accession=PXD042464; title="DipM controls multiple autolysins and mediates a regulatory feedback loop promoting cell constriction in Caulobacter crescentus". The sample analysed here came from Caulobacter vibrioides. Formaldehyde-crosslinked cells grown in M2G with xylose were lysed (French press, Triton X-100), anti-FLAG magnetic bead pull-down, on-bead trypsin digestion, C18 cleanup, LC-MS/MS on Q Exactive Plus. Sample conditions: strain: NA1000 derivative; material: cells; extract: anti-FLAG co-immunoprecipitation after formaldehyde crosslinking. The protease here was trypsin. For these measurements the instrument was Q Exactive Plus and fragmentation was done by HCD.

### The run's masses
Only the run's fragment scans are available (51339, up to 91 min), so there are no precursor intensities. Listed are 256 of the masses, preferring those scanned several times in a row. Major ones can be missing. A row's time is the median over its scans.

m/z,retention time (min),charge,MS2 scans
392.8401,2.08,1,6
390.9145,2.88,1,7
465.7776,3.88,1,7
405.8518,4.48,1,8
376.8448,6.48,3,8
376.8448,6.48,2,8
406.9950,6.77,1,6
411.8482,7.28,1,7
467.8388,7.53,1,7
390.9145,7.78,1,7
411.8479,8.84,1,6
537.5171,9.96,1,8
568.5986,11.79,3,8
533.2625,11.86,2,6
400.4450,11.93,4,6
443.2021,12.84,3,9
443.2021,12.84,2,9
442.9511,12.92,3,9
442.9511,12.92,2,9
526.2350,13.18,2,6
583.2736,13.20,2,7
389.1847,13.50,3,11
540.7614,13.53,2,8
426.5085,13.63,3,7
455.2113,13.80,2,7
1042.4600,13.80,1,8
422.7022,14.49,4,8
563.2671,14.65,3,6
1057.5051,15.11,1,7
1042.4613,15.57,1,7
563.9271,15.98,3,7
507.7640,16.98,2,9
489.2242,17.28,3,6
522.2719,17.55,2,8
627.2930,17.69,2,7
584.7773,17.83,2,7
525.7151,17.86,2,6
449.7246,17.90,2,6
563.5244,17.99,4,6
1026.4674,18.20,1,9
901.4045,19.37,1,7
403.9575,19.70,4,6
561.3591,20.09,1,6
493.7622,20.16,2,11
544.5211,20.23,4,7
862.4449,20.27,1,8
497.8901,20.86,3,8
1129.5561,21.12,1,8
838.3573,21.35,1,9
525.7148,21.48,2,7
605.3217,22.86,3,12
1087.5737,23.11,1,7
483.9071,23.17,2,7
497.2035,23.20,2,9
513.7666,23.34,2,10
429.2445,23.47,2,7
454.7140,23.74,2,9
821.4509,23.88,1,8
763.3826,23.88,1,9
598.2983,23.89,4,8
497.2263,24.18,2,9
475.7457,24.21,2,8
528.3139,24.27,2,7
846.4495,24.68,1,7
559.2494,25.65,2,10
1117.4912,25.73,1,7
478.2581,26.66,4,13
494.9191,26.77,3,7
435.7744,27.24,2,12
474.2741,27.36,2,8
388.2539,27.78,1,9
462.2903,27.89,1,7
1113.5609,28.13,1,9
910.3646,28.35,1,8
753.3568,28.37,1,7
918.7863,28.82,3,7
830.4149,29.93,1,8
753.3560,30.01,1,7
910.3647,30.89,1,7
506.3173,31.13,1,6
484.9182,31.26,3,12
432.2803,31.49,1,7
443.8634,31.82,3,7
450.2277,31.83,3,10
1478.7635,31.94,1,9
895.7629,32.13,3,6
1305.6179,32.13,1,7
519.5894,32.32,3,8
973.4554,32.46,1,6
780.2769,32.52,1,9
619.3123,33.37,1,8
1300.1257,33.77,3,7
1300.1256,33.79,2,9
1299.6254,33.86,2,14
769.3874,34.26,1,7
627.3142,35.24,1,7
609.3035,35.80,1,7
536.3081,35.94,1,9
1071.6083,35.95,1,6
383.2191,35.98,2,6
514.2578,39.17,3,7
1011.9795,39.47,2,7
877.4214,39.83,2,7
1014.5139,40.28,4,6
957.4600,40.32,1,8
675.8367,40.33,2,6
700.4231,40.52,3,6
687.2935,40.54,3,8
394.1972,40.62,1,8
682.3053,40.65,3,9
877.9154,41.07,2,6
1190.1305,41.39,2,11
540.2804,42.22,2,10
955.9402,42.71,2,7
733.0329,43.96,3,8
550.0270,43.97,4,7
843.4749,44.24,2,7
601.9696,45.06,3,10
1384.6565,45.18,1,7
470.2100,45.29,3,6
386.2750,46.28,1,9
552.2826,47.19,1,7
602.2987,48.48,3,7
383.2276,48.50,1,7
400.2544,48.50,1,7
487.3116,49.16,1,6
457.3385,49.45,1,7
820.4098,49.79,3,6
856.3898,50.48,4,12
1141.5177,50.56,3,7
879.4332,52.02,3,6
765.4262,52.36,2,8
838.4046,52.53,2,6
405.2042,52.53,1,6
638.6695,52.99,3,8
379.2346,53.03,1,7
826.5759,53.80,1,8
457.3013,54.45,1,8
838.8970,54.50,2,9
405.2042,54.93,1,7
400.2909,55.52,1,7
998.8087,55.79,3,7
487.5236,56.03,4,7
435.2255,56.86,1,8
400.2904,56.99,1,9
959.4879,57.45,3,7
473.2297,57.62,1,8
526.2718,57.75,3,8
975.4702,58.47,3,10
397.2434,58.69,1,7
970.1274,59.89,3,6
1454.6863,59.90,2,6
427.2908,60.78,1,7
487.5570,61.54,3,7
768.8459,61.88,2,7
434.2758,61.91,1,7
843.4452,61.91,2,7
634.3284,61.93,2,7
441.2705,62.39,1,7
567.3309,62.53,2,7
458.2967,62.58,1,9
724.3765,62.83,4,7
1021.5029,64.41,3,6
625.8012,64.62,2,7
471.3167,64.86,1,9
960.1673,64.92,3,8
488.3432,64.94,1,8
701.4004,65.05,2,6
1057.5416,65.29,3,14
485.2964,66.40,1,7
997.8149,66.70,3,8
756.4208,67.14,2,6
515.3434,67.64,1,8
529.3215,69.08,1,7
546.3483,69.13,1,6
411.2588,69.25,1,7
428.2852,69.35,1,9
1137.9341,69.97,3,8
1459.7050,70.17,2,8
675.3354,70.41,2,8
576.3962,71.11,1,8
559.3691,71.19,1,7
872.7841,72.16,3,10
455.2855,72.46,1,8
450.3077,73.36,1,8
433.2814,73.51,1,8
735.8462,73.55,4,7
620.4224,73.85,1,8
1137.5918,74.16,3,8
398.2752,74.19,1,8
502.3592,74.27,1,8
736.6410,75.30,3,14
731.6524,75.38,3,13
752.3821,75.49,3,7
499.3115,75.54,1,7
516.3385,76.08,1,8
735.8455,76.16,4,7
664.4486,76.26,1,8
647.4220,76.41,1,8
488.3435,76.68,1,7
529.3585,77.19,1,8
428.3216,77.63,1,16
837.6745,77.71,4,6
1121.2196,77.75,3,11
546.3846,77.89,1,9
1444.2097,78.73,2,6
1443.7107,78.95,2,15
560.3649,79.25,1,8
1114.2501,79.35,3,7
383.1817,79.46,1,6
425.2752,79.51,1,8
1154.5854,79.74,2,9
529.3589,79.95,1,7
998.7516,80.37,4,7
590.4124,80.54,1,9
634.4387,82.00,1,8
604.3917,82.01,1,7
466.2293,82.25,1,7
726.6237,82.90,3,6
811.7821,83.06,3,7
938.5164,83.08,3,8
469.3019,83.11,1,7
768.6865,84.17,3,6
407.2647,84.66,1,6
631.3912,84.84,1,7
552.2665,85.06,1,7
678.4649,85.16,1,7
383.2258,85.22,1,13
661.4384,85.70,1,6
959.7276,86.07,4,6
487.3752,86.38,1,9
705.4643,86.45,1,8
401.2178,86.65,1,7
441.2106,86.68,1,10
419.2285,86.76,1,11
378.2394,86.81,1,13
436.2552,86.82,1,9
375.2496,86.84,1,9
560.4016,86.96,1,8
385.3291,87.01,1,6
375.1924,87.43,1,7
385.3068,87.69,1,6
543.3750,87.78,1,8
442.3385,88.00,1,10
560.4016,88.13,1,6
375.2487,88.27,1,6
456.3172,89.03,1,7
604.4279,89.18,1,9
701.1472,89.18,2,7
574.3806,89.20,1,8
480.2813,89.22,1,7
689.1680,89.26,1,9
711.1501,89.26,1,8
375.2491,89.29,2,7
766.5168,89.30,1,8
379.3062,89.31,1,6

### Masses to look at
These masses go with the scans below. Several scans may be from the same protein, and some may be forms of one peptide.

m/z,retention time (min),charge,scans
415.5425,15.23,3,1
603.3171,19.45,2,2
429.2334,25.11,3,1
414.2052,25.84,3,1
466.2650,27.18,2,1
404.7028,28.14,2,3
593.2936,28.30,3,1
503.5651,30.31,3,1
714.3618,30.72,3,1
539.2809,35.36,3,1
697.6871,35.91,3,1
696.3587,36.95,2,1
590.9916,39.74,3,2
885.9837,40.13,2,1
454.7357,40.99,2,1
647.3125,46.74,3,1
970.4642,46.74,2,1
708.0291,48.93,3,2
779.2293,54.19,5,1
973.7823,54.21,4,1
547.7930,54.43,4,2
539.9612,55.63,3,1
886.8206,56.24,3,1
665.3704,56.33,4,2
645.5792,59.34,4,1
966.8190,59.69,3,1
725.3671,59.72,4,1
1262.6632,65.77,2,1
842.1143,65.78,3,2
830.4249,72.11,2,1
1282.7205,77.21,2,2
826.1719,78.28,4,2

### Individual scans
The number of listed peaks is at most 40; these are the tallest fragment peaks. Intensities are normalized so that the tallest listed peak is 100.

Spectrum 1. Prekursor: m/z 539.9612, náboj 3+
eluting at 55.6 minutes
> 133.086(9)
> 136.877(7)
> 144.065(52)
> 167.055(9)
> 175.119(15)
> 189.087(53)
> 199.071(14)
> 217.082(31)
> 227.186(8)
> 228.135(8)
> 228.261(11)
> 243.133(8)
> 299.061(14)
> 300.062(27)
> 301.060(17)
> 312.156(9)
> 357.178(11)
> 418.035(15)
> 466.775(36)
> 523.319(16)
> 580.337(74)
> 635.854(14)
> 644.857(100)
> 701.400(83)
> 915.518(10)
Peaks accounted for: 175.119 is y1+ +R | 466.775 is y8++ | 523.319 is y9++ +L | 580.337 is y10++ +N | 644.857 is y11++ +E | 701.400 is y12++ +L | 217.082 is b2+ +DT | 915.518 is y8-NH3+ | 635.854 is y11-H2O++ | 199.071 is b2-H2O+ | 312.156 is b3-H2O+ | 189.087 is a2+ | 228.135 is internal NL | 243.133 is internal LE | 357.178 is internal LEN
Candidates:
* DTLENLGFAVLNRR (confidence 90%)
Protein: Peptidase, M16 family (CCNA_02721, A0A0H3CCX1)

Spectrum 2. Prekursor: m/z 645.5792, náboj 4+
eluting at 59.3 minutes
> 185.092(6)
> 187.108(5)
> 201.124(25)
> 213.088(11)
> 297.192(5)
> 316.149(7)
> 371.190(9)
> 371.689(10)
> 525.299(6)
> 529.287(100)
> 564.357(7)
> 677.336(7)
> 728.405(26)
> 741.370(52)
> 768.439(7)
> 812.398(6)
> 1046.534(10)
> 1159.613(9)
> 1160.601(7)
Peaks accounted for: 529.287 is y4+ | 741.370 is y6+ +PD | 371.190 is y6++ | 812.398 is y7+ +A | 201.124 is b2+ +VT | 316.149 is b3+ +D | 677.336 is b12++ | 185.092 is internal PD-CO | 213.088 is internal PD
Candidates:
* VTDLKPGQWAQELSDVAPDPAWR (confidence 90%)
Protein: Peptidase, M16 family (CCNA_02721, A0A0H3CCX1)

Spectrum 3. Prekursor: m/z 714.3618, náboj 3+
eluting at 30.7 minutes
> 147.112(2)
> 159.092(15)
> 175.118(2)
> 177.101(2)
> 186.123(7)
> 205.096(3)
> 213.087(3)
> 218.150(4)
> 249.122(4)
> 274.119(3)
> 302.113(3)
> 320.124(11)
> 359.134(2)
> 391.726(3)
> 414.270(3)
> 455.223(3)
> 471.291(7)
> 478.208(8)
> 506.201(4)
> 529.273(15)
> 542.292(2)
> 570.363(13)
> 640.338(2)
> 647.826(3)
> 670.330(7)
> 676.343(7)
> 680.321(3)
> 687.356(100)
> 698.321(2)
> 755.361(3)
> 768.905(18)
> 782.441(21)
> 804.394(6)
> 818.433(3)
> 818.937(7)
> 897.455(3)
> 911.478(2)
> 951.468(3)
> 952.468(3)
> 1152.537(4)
Peaks accounted for: 147.112 is y1+ +K | 218.150 is y2+ +A | 414.270 is y4+ +PV | 471.291 is y5+ +G | 570.363 is y6+ +V | 782.441 is y8+ +PD | 391.726 is y8++ | 897.455 is y9+ +D | 647.826 is y13++ | 676.343 is y14++ +G | 768.905 is y16++ +GK | 818.433 is y17++ +V | 911.478 is y18++ +W | 205.096 is b2+ +FG | 320.124 is b3+ +D | 506.201 is b4+ +W | 680.321 is b13++ | 302.113 is b3-H2O+ | 177.101 is a2+ | 478.208 is a4+ | 186.123 is internal GK | 213.087 is internal PN[Deamidated] | 359.134 is internal GDW | 159.092 is Imm-W
Candidates:
* FGDWVGKGPN[Deamidated]GKDPDVGPVAK (confidence 90%)
Protein: Peptidase, M16 family (CCNA_02721, A0A0H3CCX1)

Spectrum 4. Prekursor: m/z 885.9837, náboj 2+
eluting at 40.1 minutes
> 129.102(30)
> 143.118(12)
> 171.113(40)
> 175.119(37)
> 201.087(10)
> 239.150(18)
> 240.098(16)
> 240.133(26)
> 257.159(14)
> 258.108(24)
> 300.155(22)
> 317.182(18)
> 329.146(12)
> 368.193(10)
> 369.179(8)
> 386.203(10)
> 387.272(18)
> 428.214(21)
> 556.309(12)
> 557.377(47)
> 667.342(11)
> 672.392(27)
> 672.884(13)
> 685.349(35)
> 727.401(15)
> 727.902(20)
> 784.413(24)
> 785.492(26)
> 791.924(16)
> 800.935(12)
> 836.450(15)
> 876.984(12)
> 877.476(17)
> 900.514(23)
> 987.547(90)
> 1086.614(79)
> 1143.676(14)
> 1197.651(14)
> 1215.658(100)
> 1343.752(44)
Peaks accounted for: 175.119 is y1+ +R | 387.272 is y3+ +LV | 557.377 is y5+ +AV | 785.492 is y7+ +LD | 900.514 is y8+ +D | 987.547 is y9+ +S | 1086.614 is y10+ +V | 1215.658 is y11+ +E | 1343.752 is y12+ +K | 800.935 is y14++ +EQ | 836.450 is y15++ +A | 171.113 is b2+ +VA | 300.155 is b3+ +E | 428.214 is b4+ +Q | 556.309 is b5+ +K | 685.349 is b6+ +E | 784.413 is b7+ +V | 257.159 is y2-NH3+ | 1197.651 is y11-H2O+ | 727.401 is y13-H2O++ | 727.902 is y13-NH3++ | 791.924 is y14-H2O++ | 667.342 is b6-H2O+ | 143.118 is a2+ | 876.984 is precursor-H2O++ | 877.476 is precursor-NH3++ | 201.087 is internal AE | 240.098 is internal EQ-H2O | 258.108 is internal EQ | 329.146 is internal AEQ | 368.193 is internal EQK-H2O | 386.203 is internal EQK
Candidates:
* VAEQKEVSDLDAVLVR (confidence 99%)
Protein: Peptidase, M16 family (CCNA_02721, A0A0H3CCX1)

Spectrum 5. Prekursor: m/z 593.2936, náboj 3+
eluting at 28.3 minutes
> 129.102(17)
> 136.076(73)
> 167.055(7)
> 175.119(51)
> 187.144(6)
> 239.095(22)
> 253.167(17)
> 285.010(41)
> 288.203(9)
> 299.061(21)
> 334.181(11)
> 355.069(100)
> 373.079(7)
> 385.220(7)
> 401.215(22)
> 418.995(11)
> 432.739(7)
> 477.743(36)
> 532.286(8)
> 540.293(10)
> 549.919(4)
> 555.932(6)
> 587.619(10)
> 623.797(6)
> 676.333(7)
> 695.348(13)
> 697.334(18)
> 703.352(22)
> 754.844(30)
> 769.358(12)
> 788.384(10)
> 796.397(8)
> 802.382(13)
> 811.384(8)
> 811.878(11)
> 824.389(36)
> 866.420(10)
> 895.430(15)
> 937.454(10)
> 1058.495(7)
Peaks accounted for: 175.119 is y1+ +R | 401.215 is y3+ +PE | 477.743 is y7++ | 623.797 is y9++ +YE | 697.334 is y10++ +F | 754.844 is y11++ +D | 385.220 is b3+ +IRD | 532.286 is b4+ +F | 695.348 is b5+ +Y | 824.389 is b6+ +E | 895.430 is b7+ +A | 1058.495 is b8+ +Y | 802.382 is b12++ | 540.293 is y4-NH3+ | 703.352 is y5-NH3+ | 866.420 is y6-NH3+ | 937.454 is y7-NH3+ | 253.167 is b2-NH3+ | 796.397 is a6+ | 587.619 is precursor-NH3+++ | 136.076 is Imm-Y
Candidates:
* IRDFYEAYYRPER (confidence 99%)
Protein: Peptidase, M16 family (CCNA_02721, A0A0H3CCX1)

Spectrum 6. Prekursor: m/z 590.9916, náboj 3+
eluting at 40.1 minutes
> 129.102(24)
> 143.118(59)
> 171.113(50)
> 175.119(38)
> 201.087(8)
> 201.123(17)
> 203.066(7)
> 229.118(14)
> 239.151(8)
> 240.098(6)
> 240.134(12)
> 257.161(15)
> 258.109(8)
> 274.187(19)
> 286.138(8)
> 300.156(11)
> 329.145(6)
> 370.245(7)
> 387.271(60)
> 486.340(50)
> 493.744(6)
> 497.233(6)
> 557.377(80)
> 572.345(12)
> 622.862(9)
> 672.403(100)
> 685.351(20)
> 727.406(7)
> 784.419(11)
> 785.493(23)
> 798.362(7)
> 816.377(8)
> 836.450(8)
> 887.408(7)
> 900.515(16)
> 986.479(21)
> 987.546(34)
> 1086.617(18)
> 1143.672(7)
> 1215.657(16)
The same neutral mass as scan 4, in a different charge state and at about the same time. The peaks in common include scan 4's y3+, y5+, y7+, y8+, y9+, y10+, y11+ and y15++.
Peaks accounted for: 175.119 is y1+ +R | 274.187 is y2+ +V | 387.271 is y3+ +L | 486.340 is y4+ +V | 557.377 is y5+ +A | 672.403 is y6+ +D | 785.493 is y7+ +L | 900.515 is y8+ +D | 987.546 is y9+ +S | 1086.617 is y10+ +V | 1215.657 is y11+ +E | 836.450 is y15++ | 171.113 is b2+ +VA | 300.156 is b3+ +E | 685.351 is b6+ +QKE | 784.419 is b7+ +V | 986.479 is b9+ +SD | 493.744 is b9++ | 257.161 is y2-NH3+ | 370.245 is y3-NH3+ | 727.406 is y13-H2O++ | 143.118 is a2+ | 201.087 is internal AE | 201.123 is internal EV-CO | 203.066 is internal SD | 229.118 is internal EV | 240.098 is internal EQ-H2O | 258.109 is internal EQ | 286.138 is internal DAV | 329.145 is internal AEQ
Candidates:
* VAEQKEVSDLDAVLVR (confidence 99%)
Protein: Peptidase, M16 family (CCNA_02721, A0A0H3CCX1)

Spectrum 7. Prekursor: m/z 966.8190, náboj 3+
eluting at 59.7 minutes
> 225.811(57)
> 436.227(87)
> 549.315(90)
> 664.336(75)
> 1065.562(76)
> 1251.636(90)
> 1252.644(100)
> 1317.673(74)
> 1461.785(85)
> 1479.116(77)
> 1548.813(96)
Peaks accounted for: 1065.562 is y11+ | 1251.636 is y12+ +W | 1461.785 is y14+ +PL | 1548.813 is y15+ +S | 436.227 is b5+ | 549.315 is b6+ +L | 664.336 is b7+ +D | 1252.644 is y12+ isotope
Candidates:
* AGHGLLDMPSDKQSPLWSGSAFIEGGLK (confidence 90%)
Protein: Peptidase, M16 family (CCNA_02721, A0A0H3CCX1)

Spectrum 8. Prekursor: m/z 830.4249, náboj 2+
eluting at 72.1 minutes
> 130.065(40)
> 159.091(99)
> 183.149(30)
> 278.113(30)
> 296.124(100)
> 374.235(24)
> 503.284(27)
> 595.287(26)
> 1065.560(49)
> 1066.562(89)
Peaks accounted for: 374.235 is y4+ | 503.284 is y5+ +E | 1065.560 is y11+ | 296.124 is b3+ +[Gln->pyro-Glu]-QSP | 595.287 is b5+ +LW | 278.113 is b3-H2O+ | 159.091 is Imm-W
Candidates:
* [Gln->pyro-Glu]-QSPLWSGSAFIEGGLK (confidence 90%)
Protein: Peptidase, M16 family (CCNA_02721, A0A0H3CCX1)

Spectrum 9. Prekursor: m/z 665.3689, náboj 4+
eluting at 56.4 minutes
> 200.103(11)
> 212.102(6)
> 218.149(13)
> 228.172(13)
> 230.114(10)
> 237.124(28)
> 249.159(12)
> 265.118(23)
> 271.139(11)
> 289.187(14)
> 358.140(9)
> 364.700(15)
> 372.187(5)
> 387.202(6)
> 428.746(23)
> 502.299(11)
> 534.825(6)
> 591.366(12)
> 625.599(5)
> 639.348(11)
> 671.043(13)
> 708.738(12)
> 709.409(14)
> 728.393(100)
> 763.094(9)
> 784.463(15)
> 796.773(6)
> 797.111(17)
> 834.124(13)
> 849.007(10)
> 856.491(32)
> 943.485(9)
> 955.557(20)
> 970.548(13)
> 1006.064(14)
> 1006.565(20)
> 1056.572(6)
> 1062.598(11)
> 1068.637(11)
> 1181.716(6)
Peaks accounted for: 218.149 is y2+ +AK | 289.187 is y3+ +A | 502.299 is y6+ +AAA | 728.393 is y8+ +PE | 364.700 is y8++ | 856.491 is y9+ +K | 428.746 is y9++ | 955.557 is y10+ +V | 1068.637 is y11+ +L | 534.825 is y11++ | 1181.716 is y12+ +L | 591.366 is y12++ | 784.463 is y15++ +SWL | 970.548 is y18++ +DEK | 1006.064 is y19++ +A | 671.043 is y19+++ | 1062.598 is y20++ +L | 708.738 is y20+++ | 763.094 is y21+++ +Y | 796.773 is y22+++ +T | 271.139 is b3+ +AAQ | 372.187 is b4+ +T | 200.103 is internal AQ | 212.102 is internal QT-H2O | 228.172 is internal VK | 230.114 is internal QT | 237.124 is internal TY-CO | 265.118 is internal TY | 387.202 is internal SWL | 1006.565 is y19++ isotope
Candidates:
* AAQTYLADEKSWLLLVKPEAAAAAK (confidence 99%)
Protein: Peptidase, M16 family (CCNA_02721, A0A0H3CCX1)

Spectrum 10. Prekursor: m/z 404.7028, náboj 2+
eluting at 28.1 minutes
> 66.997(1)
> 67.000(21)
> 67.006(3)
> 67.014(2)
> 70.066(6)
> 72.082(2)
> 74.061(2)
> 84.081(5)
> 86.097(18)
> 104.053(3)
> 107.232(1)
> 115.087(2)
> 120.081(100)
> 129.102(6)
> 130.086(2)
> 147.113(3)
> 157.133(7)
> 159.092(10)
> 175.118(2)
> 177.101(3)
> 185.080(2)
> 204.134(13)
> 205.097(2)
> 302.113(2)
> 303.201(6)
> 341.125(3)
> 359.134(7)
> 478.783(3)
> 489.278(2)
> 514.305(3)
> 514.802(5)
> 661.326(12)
Peaks accounted for: 147.113 is y1+ +K | 204.134 is y2+ +G | 303.201 is y3+ +V | 489.278 is y4+ +W | 661.326 is y6+ +GD | 205.097 is b2+ +FG | 129.102 is y1-H2O+ | 130.086 is y1-NH3+ | 302.113 is b3-H2O+ | 177.101 is a2+ | 359.134 is internal GDW | 72.082 is Imm-V | 84.081 is Imm-K-NH3 | 120.081 is Imm-F | 159.092 is Imm-W
Candidates:
* FGDWVGK (confidence 99%)
Protein: Peptidase, M16 family (CCNA_02721, A0A0H3CCX1)

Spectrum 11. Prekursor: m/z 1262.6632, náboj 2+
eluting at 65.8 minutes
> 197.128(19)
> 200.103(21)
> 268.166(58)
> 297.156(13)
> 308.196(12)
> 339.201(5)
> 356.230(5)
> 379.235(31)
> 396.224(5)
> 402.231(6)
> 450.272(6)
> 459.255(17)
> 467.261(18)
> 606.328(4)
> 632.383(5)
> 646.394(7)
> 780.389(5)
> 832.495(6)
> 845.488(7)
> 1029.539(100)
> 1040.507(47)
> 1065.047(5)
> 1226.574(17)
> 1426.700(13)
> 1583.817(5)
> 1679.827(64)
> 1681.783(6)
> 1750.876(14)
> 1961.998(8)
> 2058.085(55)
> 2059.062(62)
Peaks accounted for: 402.231 is y4+ | 459.255 is y5+ +G | 606.328 is y6+ +F | 780.389 is y8+ +SS | 1040.507 is y10+ +PY | 1226.574 is y11+ +W | 1426.700 is y13+ +TV | 1679.827 is y16+ +PGV | 1750.876 is y17+ +A | 2058.085 is y20+ +PPI | 1029.539 is y20++ | 1065.047 is y21++ +A | 200.103 is b2+ +AQ | 297.156 is b3+ +P | 396.224 is b4+ +V | 467.261 is b5+ +A | 845.488 is b9+ | 197.128 is internal PV | 268.166 is internal PVA | 308.196 is internal PPI | 339.201 is internal IAPG | 379.235 is internal APPI
Candidates:
* AQPVAPPIAPGVTVWPYSSFGPTGK (confidence 99%)
Protein: Peptidase, M16 family (CCNA_02721, A0A0H3CCX1)

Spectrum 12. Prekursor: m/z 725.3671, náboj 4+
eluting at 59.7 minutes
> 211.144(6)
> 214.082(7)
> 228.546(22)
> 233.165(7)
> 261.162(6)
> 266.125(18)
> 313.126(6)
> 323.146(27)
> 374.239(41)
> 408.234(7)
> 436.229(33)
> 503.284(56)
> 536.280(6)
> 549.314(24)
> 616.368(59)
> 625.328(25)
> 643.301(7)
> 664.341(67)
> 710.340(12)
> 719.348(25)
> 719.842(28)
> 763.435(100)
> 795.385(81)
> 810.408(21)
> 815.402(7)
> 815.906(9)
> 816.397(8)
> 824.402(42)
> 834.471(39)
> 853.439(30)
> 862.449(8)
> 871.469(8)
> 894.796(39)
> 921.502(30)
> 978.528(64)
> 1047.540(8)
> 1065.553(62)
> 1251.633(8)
Same neutral mass as scan 7, at another charge and at about the same time. Recurring here: that scan's b5+, b6+, b7+, y11+ and y12+.
Peaks accounted for: 374.239 is y4+ | 503.284 is y5+ +E | 616.368 is y6+ +I | 763.435 is y7+ +F | 834.471 is y8+ +A | 921.502 is y9+ +S | 978.528 is y10+ +G | 1065.553 is y11+ +S | 1251.633 is y12+ +W | 266.125 is b3+ +AGH | 323.146 is b4+ +G | 436.229 is b5+ +L | 549.314 is b6+ +L | 664.341 is b7+ +D | 795.385 is b8+ +M | 719.348 is b14++ | 824.402 is b16++ +PL | 1047.540 is y11-H2O+ | 710.340 is b14-H2O++ | 815.402 is b16-H2O++ | 815.906 is b16-NH3++ | 408.234 is a5+ | 211.144 is internal PL | 643.301 is internal PSDKQS
Candidates:
* AGHGLLDMPSDKQSPLWSGSAFIEGGLK (confidence 99%)
Protein: Peptidase, M16 family (CCNA_02721, A0A0H3CCX1)

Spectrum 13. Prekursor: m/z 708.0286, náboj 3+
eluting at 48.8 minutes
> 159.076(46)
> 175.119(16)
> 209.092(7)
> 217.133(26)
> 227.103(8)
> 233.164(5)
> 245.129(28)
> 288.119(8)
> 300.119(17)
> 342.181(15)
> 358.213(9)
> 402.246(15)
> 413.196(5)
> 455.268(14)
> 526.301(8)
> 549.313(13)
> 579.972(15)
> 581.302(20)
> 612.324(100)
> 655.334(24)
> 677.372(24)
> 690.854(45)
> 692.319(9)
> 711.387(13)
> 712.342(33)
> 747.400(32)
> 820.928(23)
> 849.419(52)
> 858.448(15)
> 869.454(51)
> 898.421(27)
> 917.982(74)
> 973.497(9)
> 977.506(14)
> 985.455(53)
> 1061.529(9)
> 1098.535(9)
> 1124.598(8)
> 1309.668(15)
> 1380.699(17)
Peaks accounted for: 175.119 is y1+ +R | 402.246 is y4+ +GAV | 549.313 is y5+ +F | 677.372 is y6+ +Q | 849.419 is y8+ +GD | 977.506 is y9+ +K | 1309.668 is y13+ | 655.334 is y13++ | 1380.699 is y14+ +A | 690.854 is y14++ | 747.400 is y15++ +I | 820.928 is y16++ +F | 869.454 is y17++ +P | 917.982 is y18++ +P | 612.324 is y18+++ | 159.076 is b2+ +SA | 288.119 is b3+ +E | 973.497 is y19-H2O++ | 209.092 is internal EP-H2O | 217.133 is internal PF-CO | 227.103 is internal EP | 245.129 is internal PF | 342.181 is internal PPF | 358.213 is internal PFI | 455.268 is internal PPFI | 526.301 is internal PPFIA
Candidates:
* SAEPPFIAGGAFKGDQFGAVR (confidence 99%)
Protein: Peptidase, M16 family (CCNA_02721, A0A0H3CCX1)

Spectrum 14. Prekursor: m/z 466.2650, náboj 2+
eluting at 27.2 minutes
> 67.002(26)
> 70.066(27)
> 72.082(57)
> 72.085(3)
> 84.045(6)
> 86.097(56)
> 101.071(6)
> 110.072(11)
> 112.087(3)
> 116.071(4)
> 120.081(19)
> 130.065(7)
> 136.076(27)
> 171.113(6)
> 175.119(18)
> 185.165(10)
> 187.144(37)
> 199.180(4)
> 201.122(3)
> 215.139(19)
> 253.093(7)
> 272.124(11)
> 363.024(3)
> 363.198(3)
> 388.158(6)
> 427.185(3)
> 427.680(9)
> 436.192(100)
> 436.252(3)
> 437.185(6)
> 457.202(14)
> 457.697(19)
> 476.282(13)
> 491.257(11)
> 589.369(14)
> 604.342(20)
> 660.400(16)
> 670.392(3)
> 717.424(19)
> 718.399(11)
Peaks accounted for: 175.119 is y1+ +R | 363.198 is y3+ +TS | 476.282 is y4+ +L | 589.369 is y5+ +L | 660.400 is y6+ +A | 272.124 is b3+ +GDV | 72.082 is Imm-V | 86.097 is Imm-L/I | 112.087 is Imm-R-NH3
Candidates:
* GDVALLTSR (confidence 99%)
Protein: Aminoacyl peptidase (CCNA_02753, A0A0H3C9W9)

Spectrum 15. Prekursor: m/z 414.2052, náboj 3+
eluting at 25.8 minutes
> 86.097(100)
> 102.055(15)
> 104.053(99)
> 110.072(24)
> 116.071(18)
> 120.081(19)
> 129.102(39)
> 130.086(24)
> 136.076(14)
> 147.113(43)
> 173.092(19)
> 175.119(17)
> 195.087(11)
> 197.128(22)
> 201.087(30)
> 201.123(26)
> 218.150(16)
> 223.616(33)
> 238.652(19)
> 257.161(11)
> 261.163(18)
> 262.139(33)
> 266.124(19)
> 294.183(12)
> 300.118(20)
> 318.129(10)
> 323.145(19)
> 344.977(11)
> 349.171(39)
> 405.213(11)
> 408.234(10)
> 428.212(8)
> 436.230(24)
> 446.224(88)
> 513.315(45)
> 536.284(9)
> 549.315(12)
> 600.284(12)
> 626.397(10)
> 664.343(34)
Compared with scan 7, this peptide measures about 1657.84 Da lighter. Recurring here: that scan's b5+, b6+ and b7+.
Peaks accounted for: 147.113 is y1+ +K | 262.139 is y2+ +D | 349.171 is y3+ +S | 446.224 is y4+ +P | 223.616 is y4++ | 266.124 is b3+ +AGH | 323.145 is b4+ +G | 436.230 is b5+ +L | 549.315 is b6+ +L | 664.343 is b7+ +D | 129.102 is y1-H2O+ | 130.086 is y1-NH3+ | 428.212 is y4-H2O+ | 408.234 is a5+ | 195.087 is internal GH | 300.118 is internal PSD | 86.097 is Imm-L/I | 104.053 is Imm-M | 110.072 is Imm-H
Candidates:
* AGHGLLDMPSDK (confidence 99%)
Protein: Peptidase, M16 family (CCNA_02721, A0A0H3CCX1)

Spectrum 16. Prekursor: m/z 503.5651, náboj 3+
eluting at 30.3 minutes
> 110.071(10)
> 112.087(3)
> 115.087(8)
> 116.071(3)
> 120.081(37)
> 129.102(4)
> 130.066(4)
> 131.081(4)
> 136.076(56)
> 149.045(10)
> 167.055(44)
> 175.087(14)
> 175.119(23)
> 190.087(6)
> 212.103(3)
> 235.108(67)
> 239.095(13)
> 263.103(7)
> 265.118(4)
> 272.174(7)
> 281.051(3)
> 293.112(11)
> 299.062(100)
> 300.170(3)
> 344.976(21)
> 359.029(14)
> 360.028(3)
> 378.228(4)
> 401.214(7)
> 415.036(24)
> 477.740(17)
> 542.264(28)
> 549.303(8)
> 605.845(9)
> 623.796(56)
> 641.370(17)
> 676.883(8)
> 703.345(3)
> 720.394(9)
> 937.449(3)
Against scan 5, the neutral mass is about 269.19 Da lighter. The peaks in common include that scan's y1+, y3+, y7++ and y9++. Moved by the same mass: that scan's b4+ to 263.103 (b2+ here).
Peaks accounted for: 175.119 is y1+ +R | 401.214 is y3+ +PE | 477.740 is y7++ | 542.264 is y8++ +E | 623.796 is y9++ +Y | 263.103 is b2+ +DF | 937.449 is y7-NH3+ | 235.108 is a2+ | 265.118 is internal YE-CO | 293.112 is internal YE | 112.087 is Imm-R-NH3 | 120.081 is Imm-F | 136.076 is Imm-Y
Candidates:
* DFYEAYYRPER (confidence 99%)
Protein: Peptidase, M16 family (CCNA_02721, A0A0H3CCX1)

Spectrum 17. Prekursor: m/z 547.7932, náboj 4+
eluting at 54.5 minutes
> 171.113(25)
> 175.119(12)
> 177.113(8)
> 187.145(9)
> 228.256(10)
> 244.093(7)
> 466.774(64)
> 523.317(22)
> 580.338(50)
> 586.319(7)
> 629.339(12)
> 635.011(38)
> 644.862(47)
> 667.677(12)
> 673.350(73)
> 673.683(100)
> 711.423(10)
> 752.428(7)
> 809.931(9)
Relative to scan 1, this peptide measures about 570.28 Da heavier. Shared peaks include scan 1's y1+, y8++, y9++, y10++ and y11++.
Peaks accounted for: 175.119 is y1+ +R | 466.774 is y8++ | 523.317 is y9++ +L | 580.338 is y10++ +N | 644.862 is y11++ +E | 635.011 is y16+++ | 673.350 is y17+++ +D | 171.113 is b2+ +AV | 711.423 is y6-NH3+ | 244.093 is internal EN | 673.683 is y17+++ isotope
Candidates:
* AVDERDTLENLGFAVLNRR (confidence 90%)
Protein: Peptidase, M16 family (CCNA_02721, A0A0H3CCX1)

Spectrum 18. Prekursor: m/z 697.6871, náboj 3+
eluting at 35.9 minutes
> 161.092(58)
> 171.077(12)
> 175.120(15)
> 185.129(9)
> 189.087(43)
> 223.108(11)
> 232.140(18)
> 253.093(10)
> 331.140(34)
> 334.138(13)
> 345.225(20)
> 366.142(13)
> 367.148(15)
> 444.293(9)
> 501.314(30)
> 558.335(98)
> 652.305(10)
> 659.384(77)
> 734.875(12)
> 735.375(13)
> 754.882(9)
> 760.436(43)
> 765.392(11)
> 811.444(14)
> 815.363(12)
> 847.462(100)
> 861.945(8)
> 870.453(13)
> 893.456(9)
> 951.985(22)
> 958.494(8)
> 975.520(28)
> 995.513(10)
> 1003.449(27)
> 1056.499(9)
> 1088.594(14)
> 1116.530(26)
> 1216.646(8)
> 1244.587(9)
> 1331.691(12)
Peaks accounted for: 175.120 is y1+ +R | 232.140 is y2+ +G | 345.225 is y3+ +L | 444.293 is y4+ +V | 501.314 is y5+ +G | 558.335 is y6+ +G | 659.384 is y7+ +T | 760.436 is y8+ +T | 847.462 is y9+ +S | 975.520 is y10+ +Q | 1088.594 is y11+ +L | 1331.691 is y13+ +DQ | 734.875 is y14++ +H | 870.453 is y17++ +GTL | 951.985 is y18++ +Y | 995.513 is y19++ +S | 189.087 is b2+ +TS | 1003.449 is b9+ | 1116.530 is b10+ +L | 1244.587 is b11+ +Q | 958.494 is y10-NH3+ | 861.945 is y17-NH3++ | 171.077 is b2-H2O+ | 334.138 is b3-H2O+ | 161.092 is a2+ | 253.093 is internal HD | 735.375 is y14++ isotope
Candidates:
* TSYGTLHDQLQSTTGGVLGR (confidence 99%)
Protein: Peptidase, M16 family (CCNA_02721, A0A0H3CCX1)

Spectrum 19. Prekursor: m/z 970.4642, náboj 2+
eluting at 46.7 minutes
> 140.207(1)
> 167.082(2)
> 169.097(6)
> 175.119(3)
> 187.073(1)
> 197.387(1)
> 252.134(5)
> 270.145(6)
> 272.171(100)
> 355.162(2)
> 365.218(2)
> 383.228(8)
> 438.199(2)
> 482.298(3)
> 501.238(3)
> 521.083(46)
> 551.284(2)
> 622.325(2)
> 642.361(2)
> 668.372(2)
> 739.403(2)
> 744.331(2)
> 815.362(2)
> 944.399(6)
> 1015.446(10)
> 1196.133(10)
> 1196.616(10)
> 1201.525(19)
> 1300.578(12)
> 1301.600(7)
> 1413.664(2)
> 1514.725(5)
Peaks accounted for: 175.119 is y1+ +R | 272.171 is y2+ +P | 501.238 is y5+ +GGD | 744.331 is y7+ +QD | 815.362 is y8+ +A | 944.399 is y9+ +E | 1015.446 is y10+ +A | 1201.525 is y11+ +W | 1300.578 is y12+ +V | 1413.664 is y13+ +L | 1514.725 is y14+ +T | 187.073 is b2+ +AD | 355.162 is b4+ +AP | 739.403 is b8+ | 1196.616 is b12+ | 622.325 is b7-H2O+ | 169.097 is internal AP | 252.134 is internal PAT-H2O | 270.145 is internal PAT | 383.228 is internal PATL | 482.298 is internal PATLV
Candidates:
* ADAPATLVWAEAQDGGDPR (confidence 99%)
Protein: Aminoacyl peptidase (CCNA_02753, A0A0H3C9W9)

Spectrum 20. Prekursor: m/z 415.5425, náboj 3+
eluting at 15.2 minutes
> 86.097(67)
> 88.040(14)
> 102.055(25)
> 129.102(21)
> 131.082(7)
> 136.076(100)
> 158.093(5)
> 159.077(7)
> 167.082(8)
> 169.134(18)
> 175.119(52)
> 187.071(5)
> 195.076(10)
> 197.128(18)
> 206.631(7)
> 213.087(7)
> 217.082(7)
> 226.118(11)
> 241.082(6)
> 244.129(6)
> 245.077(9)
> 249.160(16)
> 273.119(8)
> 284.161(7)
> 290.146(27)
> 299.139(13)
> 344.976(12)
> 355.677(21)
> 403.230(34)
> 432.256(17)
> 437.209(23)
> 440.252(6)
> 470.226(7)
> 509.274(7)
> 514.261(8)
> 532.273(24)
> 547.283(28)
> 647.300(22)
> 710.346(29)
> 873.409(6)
Peaks accounted for: 175.119 is y1+ +R | 290.146 is y2+ +D | 403.230 is y3+ +L | 532.273 is y4+ +E | 647.300 is y5+ +D | 244.129 is b2+ +DK | 440.252 is b4+ +PV | 158.093 is y1-NH3+ | 273.119 is y2-NH3+ | 514.261 is y4-H2O+ | 226.118 is b2-H2O+ | 509.274 is b5-H2O+ | 88.040 is a1+ | 131.082 is internal SA-CO | 159.077 is internal SA | 169.134 is internal PV-CO | 187.071 is internal AD | 197.128 is internal PV | 217.082 is internal DE-CO | 245.077 is internal DE | 284.161 is internal PVS | 470.226 is internal PVSAD | 86.097 is Imm-L/I | 102.055 is Imm-E
Candidates:
* DKPVSADELDR (confidence 98%)
Protein: Peptidase, M16 family (CCNA_02721, A0A0H3CCX1)
Another precursor seems to contribute: EELYYDKER [z=3] - 432.256 is y3+ | 547.283 is y4+ | 710.346 is y5+ | 873.409 is y6+

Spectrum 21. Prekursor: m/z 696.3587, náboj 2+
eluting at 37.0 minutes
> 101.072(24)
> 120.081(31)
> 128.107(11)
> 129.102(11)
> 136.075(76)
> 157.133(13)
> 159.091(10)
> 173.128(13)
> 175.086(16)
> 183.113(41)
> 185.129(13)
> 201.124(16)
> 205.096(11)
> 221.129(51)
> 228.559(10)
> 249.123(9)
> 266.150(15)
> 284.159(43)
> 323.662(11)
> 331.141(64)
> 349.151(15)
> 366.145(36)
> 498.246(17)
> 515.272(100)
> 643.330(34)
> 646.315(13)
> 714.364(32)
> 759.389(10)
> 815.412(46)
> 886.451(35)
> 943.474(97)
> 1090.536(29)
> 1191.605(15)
Peaks accounted for: 205.096 is y1+ +W | 515.272 is y4+ +PGR | 643.330 is y5+ +Q | 714.364 is y6+ +A | 815.412 is y7+ +T | 886.451 is y8+ +A | 943.474 is y9+ +G | 1090.536 is y10+ +F | 201.124 is b2+ +VT | 498.246 is y4-NH3+ | 183.113 is b2-H2O+ | 284.159 is b3-H2O+ | 173.128 is a2+ | 221.129 is internal TF-CO | 249.123 is internal TF | 101.072 is Imm-Q | 120.081 is Imm-F | 159.091 is Imm-W
Candidates:
* VTTFGATAQPGRW (confidence 99%)
Protein: Peptidase, M16 family (CCNA_02721, A0A0H3CCX1)

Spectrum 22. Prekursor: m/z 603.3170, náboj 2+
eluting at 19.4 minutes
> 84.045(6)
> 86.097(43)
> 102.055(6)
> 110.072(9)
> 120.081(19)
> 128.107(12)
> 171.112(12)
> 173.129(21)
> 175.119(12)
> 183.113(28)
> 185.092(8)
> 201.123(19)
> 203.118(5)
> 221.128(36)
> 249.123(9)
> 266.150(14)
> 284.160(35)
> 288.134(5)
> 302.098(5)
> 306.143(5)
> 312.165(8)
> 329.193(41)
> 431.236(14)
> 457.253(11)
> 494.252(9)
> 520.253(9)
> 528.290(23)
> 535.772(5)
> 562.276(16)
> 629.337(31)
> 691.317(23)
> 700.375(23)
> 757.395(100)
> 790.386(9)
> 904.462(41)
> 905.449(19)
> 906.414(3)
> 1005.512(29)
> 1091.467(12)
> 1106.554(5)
Compared with scan 21, the neutral mass is about 186.08 Da lighter. Shared peaks include that scan's b2+. Shifted by that mass: that scan's y4+ to 329.193 (y3+ here), y5+ to 457.253 (y4+ here), y6+ to 528.290 (y5+ here), y7+ to 629.337 (y6+ here), y8+ to 700.375 (y7+ here).
Peaks accounted for: 175.119 is y1+ +R | 329.193 is y3+ +PG | 457.253 is y4+ +Q | 528.290 is y5+ +A | 629.337 is y6+ +T | 700.375 is y7+ +A | 757.395 is y8+ +G | 904.462 is y9+ +F | 1005.512 is y10+ +T | 1106.554 is y11+ +T | 201.123 is b2+ +VT | 312.165 is y3-NH3+ | 494.252 is y10-H2O++ | 183.113 is b2-H2O+ | 284.160 is b3-H2O+ | 173.129 is a2+ | 221.128 is internal TF-CO | 249.123 is internal TF | 288.134 is internal TFG-H2O | 306.143 is internal TFG | 84.045 is Imm-Q-NH3 | 120.081 is Imm-F
Candidates:
* VTTFGATAQPGR (confidence 99%)
Protein: Peptidase, M16 family (CCNA_02721, A0A0H3CCX1)

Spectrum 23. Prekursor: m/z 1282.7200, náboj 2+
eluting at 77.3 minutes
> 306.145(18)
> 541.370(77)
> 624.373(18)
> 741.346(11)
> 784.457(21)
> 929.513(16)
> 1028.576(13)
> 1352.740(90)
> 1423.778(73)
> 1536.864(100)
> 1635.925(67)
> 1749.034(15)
Peaks accounted for: 541.370 is y5+ | 784.457 is y8+ +GGE | 1352.740 is y14+ | 1423.778 is y15+ +A | 1536.864 is y16+ +L | 1635.925 is y17+ +V | 1749.034 is y18+ +L | 306.145 is b3+ +SAF | 929.513 is b10+ | 1028.576 is b11+ +V
Candidates:
* SAFVGSGPLLVLAAPTAVEGGEPAILK (confidence 90%)
Protein: Peptidase, M16 family (CCNA_02721, A0A0H3CCX1)

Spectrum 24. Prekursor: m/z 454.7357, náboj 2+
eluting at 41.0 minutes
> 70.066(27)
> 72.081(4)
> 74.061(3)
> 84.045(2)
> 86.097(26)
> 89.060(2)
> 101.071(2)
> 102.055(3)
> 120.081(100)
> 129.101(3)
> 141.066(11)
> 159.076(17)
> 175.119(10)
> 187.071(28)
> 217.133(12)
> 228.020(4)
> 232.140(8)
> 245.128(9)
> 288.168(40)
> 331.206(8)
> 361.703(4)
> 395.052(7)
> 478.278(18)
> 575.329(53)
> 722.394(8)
Peaks accounted for: 175.119 is y1+ +R | 232.140 is y2+ +G | 331.206 is y3+ +V | 478.278 is y4+ +F | 575.329 is y5+ +P | 288.168 is y5++ | 722.394 is y6+ +F | 361.703 is y6++ | 187.071 is b2+ +GE | 159.076 is a2+ | 217.133 is internal FP-CO | 245.128 is internal FP | 70.066 is Imm-P | 72.081 is Imm-V | 84.045 is Imm-E-H2O | 102.055 is Imm-E | 120.081 is Imm-F
Candidates:
* GEFPFVGR (confidence 99%)
Protein: Aminoacyl peptidase (CCNA_02753, A0A0H3C9W9)

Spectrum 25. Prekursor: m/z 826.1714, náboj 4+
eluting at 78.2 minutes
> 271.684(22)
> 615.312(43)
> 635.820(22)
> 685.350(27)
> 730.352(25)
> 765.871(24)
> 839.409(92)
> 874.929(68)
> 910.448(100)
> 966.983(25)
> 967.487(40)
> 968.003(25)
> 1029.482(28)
Peaks accounted for: 615.312 is y10++ | 730.352 is y12++ +TE | 765.871 is y13++ +A | 839.409 is y14++ +F | 874.929 is y15++ +A | 910.448 is y16++ +A | 966.983 is y17++ +L | 1029.482 is b9+ | 635.820 is b11++ +LQ | 685.350 is b12++ +V | 967.487 is y17++ isotope
Candidates:
* TRPEDLSTELQVLAAFATEPGWRPEAFNR (confidence 90%)
Protein: Peptidase, M16 family (CCNA_02721, A0A0H3CCX1)

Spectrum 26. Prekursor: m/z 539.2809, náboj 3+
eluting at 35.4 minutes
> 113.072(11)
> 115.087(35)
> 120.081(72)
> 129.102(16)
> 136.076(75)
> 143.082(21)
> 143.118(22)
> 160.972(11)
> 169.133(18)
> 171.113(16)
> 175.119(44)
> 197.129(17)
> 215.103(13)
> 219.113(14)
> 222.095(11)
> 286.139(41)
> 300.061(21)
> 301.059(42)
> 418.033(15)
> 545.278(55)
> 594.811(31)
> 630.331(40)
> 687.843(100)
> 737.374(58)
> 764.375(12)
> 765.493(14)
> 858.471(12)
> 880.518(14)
Peaks accounted for: 175.119 is y1+ +R | 545.278 is y10++ | 594.811 is y11++ +V | 630.331 is y12++ +A | 687.843 is y13++ +D | 737.374 is y14++ +V | 143.082 is b2+ +AA | 115.087 is a2+ | 143.118 is internal AV-CO | 171.113 is internal AV | 215.103 is internal VD | 286.139 is internal AVD
Candidates:
* AAVDAVVAMGVADRDR (confidence 90%)
Protein: Aminoacyl peptidase (CCNA_02753, A0A0H3C9W9)

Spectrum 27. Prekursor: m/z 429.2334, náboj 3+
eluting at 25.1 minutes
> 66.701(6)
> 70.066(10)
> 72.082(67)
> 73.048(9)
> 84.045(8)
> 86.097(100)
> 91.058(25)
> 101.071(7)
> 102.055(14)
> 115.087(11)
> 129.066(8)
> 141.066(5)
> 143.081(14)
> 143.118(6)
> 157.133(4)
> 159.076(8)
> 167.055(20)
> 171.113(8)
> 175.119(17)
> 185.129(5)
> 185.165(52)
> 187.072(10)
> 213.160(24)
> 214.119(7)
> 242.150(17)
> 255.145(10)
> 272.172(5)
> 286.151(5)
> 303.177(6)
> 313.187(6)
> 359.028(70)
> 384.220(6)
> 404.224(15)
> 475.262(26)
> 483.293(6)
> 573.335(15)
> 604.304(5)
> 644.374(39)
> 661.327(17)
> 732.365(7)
Peaks accounted for: 175.119 is y1+ +R | 303.177 is y2+ +Q | 404.224 is y3+ +T | 475.262 is y4+ +A | 604.304 is y5+ +E | 661.327 is y6+ +G | 732.365 is y7+ +A | 129.066 is b2+ +AG | 242.150 is b3+ +L | 483.293 is b6+ +VAA | 286.151 is y2-NH3+ | 101.071 is a2+ | 115.087 is internal AA-CO | 143.081 is internal AA | 143.118 is internal GL-CO | 159.076 is internal GE-CO | 171.113 is internal GL | 185.165 is internal LV-CO | 187.072 is internal GE | 213.160 is internal LV | 214.119 is internal AAA | 313.187 is internal VAAA | 72.082 is Imm-V | 84.045 is Imm-E-H2O | 86.097 is Imm-L/I | 102.055 is Imm-E
Candidates:
* AGLVAAAAGEATQR (confidence 99%)
Protein: Peptidase, M16 family (CCNA_02721, A0A0H3CCX1)

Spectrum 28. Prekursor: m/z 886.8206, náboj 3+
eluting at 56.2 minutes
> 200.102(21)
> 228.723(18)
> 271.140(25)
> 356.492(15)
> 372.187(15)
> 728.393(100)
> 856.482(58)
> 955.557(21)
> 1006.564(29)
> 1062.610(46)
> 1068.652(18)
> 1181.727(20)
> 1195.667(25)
Same neutral mass as scan 9, in a different charge state and at about the same time. Recurring here: scan 9's b3+, b4+, y8+, y9+, y10+, y11+, y12+ and y20++.
Peaks accounted for: 728.393 is y8+ | 856.482 is y9+ +K | 955.557 is y10+ +V | 1068.652 is y11+ +L | 1181.727 is y12+ +L | 1062.610 is y20++ | 271.140 is b3+ +AAQ | 372.187 is b4+ +T | 200.102 is internal AQ
Candidates:
* AAQTYLADEKSWLLLVKPEAAAAAK (confidence 90%)
Protein: Peptidase, M16 family (CCNA_02721, A0A0H3CCX1)

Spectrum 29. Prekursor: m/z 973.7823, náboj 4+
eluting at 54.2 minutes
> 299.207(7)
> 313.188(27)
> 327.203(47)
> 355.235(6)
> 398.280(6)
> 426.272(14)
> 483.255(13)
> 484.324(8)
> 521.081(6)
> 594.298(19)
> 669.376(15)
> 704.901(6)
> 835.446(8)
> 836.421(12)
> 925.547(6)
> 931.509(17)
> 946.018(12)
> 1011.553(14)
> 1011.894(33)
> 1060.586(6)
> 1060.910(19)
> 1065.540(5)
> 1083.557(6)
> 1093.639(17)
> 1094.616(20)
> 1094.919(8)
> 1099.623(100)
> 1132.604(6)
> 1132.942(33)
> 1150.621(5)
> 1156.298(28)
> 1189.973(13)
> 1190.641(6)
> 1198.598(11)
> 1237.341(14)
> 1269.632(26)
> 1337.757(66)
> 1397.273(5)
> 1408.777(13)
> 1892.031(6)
Peaks accounted for: 484.324 is y4+ | 925.547 is y8+ | 1093.639 is y10+ +PA | 1337.757 is y12+ +PF | 669.376 is y12++ | 1408.777 is y13+ +A | 704.901 is y13++ | 946.018 is y18++ | 1099.623 is y21++ +PPL | 1011.553 is y30+++ | 1060.586 is y31+++ +F | 1132.604 is y33+++ +DT | 1156.298 is y34+++ +A | 327.203 is b4+ | 426.272 is b5+ +V | 299.207 is a4+ | 313.188 is internal PSK | 355.235 is internal IAAV | 483.255 is internal PGAEK | 594.298 is internal PARPGD | 1011.894 is y30+++ isotope
Candidates:
* AIAAVADTFGALPARPGDPPLPGAEKAPFPAPSKEPVIR (confidence 90%)
Protein: Peptidase, M16 family (CCNA_02721, A0A0H3CCX1)

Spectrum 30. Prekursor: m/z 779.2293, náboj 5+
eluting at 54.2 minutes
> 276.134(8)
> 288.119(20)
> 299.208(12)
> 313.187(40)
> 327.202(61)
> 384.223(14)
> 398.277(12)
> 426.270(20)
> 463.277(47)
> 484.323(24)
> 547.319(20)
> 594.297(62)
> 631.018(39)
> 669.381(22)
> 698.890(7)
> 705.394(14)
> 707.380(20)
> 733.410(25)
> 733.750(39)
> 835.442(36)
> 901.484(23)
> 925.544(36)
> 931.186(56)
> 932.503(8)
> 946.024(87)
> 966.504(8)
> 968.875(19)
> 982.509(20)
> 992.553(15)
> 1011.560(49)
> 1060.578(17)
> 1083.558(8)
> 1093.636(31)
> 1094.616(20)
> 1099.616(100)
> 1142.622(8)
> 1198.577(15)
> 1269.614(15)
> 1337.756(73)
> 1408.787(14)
The same neutral mass as scan 29, at another charge and at about the same time. The peaks in common include scan 29's y10+, y12+, y12++, y13+, y18++, y21++, y30+++ and y31+++.
Peaks accounted for: 484.323 is y4+ | 925.544 is y8+ | 463.277 is y8++ | 1093.636 is y10+ +PA | 547.319 is y10++ | 1337.756 is y12+ +PF | 669.381 is y12++ | 1408.787 is y13+ +A | 946.024 is y18++ | 631.018 is y18+++ | 1099.616 is y21++ +PPL | 733.410 is y21+++ | 931.186 is y27+++ | 968.875 is y28+++ +L | 992.553 is y29+++ +A | 1011.560 is y30+++ +G | 1060.578 is y31+++ +F | 327.202 is b4+ | 426.270 is b5+ +V | 299.208 is a4+ | 398.277 is a5+ | 276.134 is internal FGA | 288.119 is internal ADT | 313.187 is internal PSK | 384.223 is internal APSK | 594.297 is internal PARPGD | 733.750 is y21+++ isotope
Candidates:
* AIAAVADTFGALPARPGDPPLPGAEKAPFPAPSKEPVIR (confidence 90%)
Protein: Peptidase, M16 family (CCNA_02721, A0A0H3CCX1)

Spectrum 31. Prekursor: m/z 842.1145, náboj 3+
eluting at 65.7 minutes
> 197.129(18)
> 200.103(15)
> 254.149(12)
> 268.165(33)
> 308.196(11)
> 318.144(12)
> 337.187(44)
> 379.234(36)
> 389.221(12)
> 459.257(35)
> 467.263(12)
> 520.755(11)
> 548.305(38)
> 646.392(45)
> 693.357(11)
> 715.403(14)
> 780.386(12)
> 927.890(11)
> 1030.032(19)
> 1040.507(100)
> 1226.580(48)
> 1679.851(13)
Same neutral mass as scan 11, in a different charge state and at about the same time. Shared peaks include scan 11's b2+, b5+, y5+, y8+, y10+, y11+ and y16+.
Peaks accounted for: 459.257 is y5+ | 693.357 is y7+ +SF | 780.386 is y8+ +S | 1040.507 is y10+ +PY | 520.755 is y10++ | 1226.580 is y11+ +W | 1679.851 is y16+ | 200.103 is b2+ +AQ | 467.263 is b5+ +PVA | 197.129 is internal PV | 254.149 is internal PGV | 268.165 is internal PVA | 308.196 is internal PPI | 379.234 is internal APPI
Candidates:
* AQPVAPPIAPGVTVWPYSSFGPTGK (confidence 90%)
Protein: Peptidase, M16 family (CCNA_02721, A0A0H3CCX1)

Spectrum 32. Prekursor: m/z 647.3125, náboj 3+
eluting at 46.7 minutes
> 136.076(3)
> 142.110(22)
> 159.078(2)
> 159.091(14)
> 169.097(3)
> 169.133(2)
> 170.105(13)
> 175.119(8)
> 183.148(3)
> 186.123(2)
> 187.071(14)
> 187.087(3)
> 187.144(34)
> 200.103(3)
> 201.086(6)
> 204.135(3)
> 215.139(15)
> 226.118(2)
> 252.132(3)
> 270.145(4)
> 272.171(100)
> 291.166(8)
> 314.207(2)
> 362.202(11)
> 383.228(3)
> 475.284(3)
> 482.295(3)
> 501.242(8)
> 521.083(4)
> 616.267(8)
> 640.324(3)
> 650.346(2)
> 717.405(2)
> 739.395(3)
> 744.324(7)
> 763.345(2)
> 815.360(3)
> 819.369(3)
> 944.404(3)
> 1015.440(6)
The same neutral mass as scan 19, in a different charge state and at about the same time. Shared peaks include scan 19's b8+, y1+, y2+, y5+, y7+, y8+, y9+ and y10+.
Peaks accounted for: 175.119 is y1+ +R | 272.171 is y2+ +P | 501.242 is y5+ +GGD | 616.267 is y6+ +D | 744.324 is y7+ +Q | 815.360 is y8+ +A | 944.404 is y9+ +E | 1015.440 is y10+ +A | 187.071 is b2+ +AD | 640.324 is b7+ | 739.395 is b8+ +V | 159.078 is a2+ | 169.097 is internal AP | 187.144 is internal TL-CO | 200.103 is internal AQ | 201.086 is internal AE | 215.139 is internal TL | 252.132 is internal PAT-H2O | 270.145 is internal PAT | 314.207 is internal TLV | 383.228 is internal PATL | 482.295 is internal PATLV | 159.091 is Imm-W
Candidates:
* ADAPATLVWAEAQDGGDPR (confidence 99%)
Protein: Aminoacyl peptidase (CCNA_02753, A0A0H3C9W9)

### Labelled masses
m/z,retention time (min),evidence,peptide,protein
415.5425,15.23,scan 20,DKPVSADELDR,"Peptidase, M16 family (A0A0H3CCX1)"
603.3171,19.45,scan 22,VTTFGATAQPGR,"Peptidase, M16 family (A0A0H3CCX1)"
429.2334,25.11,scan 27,AGLVAAAAGEATQR,"Peptidase, M16 family (A0A0H3CCX1)"
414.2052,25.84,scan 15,AGHGLLDMPSDK,"Peptidase, M16 family (A0A0H3CCX1)"
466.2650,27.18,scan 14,GDVALLTSR,Aminoacyl peptidase (A0A0H3C9W9)
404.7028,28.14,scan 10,FGDWVGK,"Peptidase, M16 family (A0A0H3CCX1)"
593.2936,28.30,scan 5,IRDFYEAYYRPER,"Peptidase, M16 family (A0A0H3CCX1)"
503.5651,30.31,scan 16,DFYEAYYRPER,"Peptidase, M16 family (A0A0H3CCX1)"
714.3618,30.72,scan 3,FGDWVGKGPN[Deamidated]GKDPDVGPVAK,"Peptidase, M16 family (A0A0H3CCX1)"
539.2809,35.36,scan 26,AAVDAVVAMGVADRDR,Aminoacyl peptidase (A0A0H3C9W9)
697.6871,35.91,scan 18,TSYGTLHDQLQSTTGGVLGR,"Peptidase, M16 family (A0A0H3CCX1)"
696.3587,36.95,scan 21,VTTFGATAQPGRW,"Peptidase, M16 family (A0A0H3CCX1)"
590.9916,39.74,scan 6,VAEQKEVSDLDAVLVR,"Peptidase, M16 family (A0A0H3CCX1)"
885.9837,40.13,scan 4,VAEQKEVSDLDAVLVR,"Peptidase, M16 family (A0A0H3CCX1)"
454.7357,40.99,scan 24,GEFPFVGR,Aminoacyl peptidase (A0A0H3C9W9)
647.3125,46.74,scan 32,ADAPATLVWAEAQDGGDPR,Aminoacyl peptidase (A0A0H3C9W9)
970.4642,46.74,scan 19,ADAPATLVWAEAQDGGDPR,Aminoacyl peptidase (A0A0H3C9W9)
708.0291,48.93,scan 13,SAEPPFIAGGAFKGDQFGAVR,"Peptidase, M16 family (A0A0H3CCX1)"
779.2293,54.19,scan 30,AIAAVADTFGALPARPGDPPLPGAEKAPFPAPSKEPVIR,"Peptidase, M16 family (A0A0H3CCX1)"
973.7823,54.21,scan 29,AIAAVADTFGALPARPGDPPLPGAEKAPFPAPSKEPVIR,"Peptidase, M16 family (A0A0H3CCX1)"
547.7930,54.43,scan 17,AVDERDTLENLGFAVLNRR,"Peptidase, M16 family (A0A0H3CCX1)"
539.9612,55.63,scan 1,DTLENLGFAVLNRR,"Peptidase, M16 family (A0A0H3CCX1)"
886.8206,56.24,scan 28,AAQTYLADEKSWLLLVKPEAAAAAK,"Peptidase, M16 family (A0A0H3CCX1)"
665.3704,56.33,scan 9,AAQTYLADEKSWLLLVKPEAAAAAK,"Peptidase, M16 family (A0A0H3CCX1)"
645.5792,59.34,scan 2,VTDLKPGQWAQELSDVAPDPAWR,"Peptidase, M16 family (A0A0H3CCX1)"
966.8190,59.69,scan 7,AGHGLLDMPSDKQSPLWSGSAFIEGGLK,"Peptidase, M16 family (A0A0H3CCX1)"
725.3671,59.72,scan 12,AGHGLLDMPSDKQSPLWSGSAFIEGGLK,"Peptidase, M16 family (A0A0H3CCX1)"
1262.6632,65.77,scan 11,AQPVAPPIAPGVTVWPYSSFGPTGK,"Peptidase, M16 family (A0A0H3CCX1)"
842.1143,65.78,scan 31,AQPVAPPIAPGVTVWPYSSFGPTGK,"Peptidase, M16 family (A0A0H3CCX1)"
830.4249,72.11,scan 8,[Gln->pyro-Glu]-QSPLWSGSAFIEGGLK,"Peptidase, M16 family (A0A0H3CCX1)"
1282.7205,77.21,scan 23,SAFVGSGPLLVLAAPTAVEGGEPAILK,"Peptidase, M16 family (A0A0H3CCX1)"
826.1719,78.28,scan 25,TRPEDLSTELQVLAAFATEPGWRPEAFNR,"Peptidase, M16 family (A0A0H3CCX1)"

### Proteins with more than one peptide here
- Scans 1, 2, 3, 4, 5, 6, 7, 8, 9, 10, 11, 12, 13, 15, 16, 17, 18, 20, 21, 22, 23, 25, 27, 28, 29, 30 and 31: 22 peptides of Peptidase, M16 family (CCNA_02721, A0A0H3CCX1). These scans cover residues 54-76, 252-264, 286-306, 339-357, 364-397, 430-443, 489-515, 522-562, 587-614, 647-675, 678-697, 752-790, 888-898 and 952-976 of its 976 residues.
- Scans 14, 19, 24, 26 and 32: 4 peptides of Aminoacyl peptidase (CCNA_02753, A0A0H3C9W9). These scans cover residues 336-354, 392-400, 470-477 and 658-673 of its 819 residues.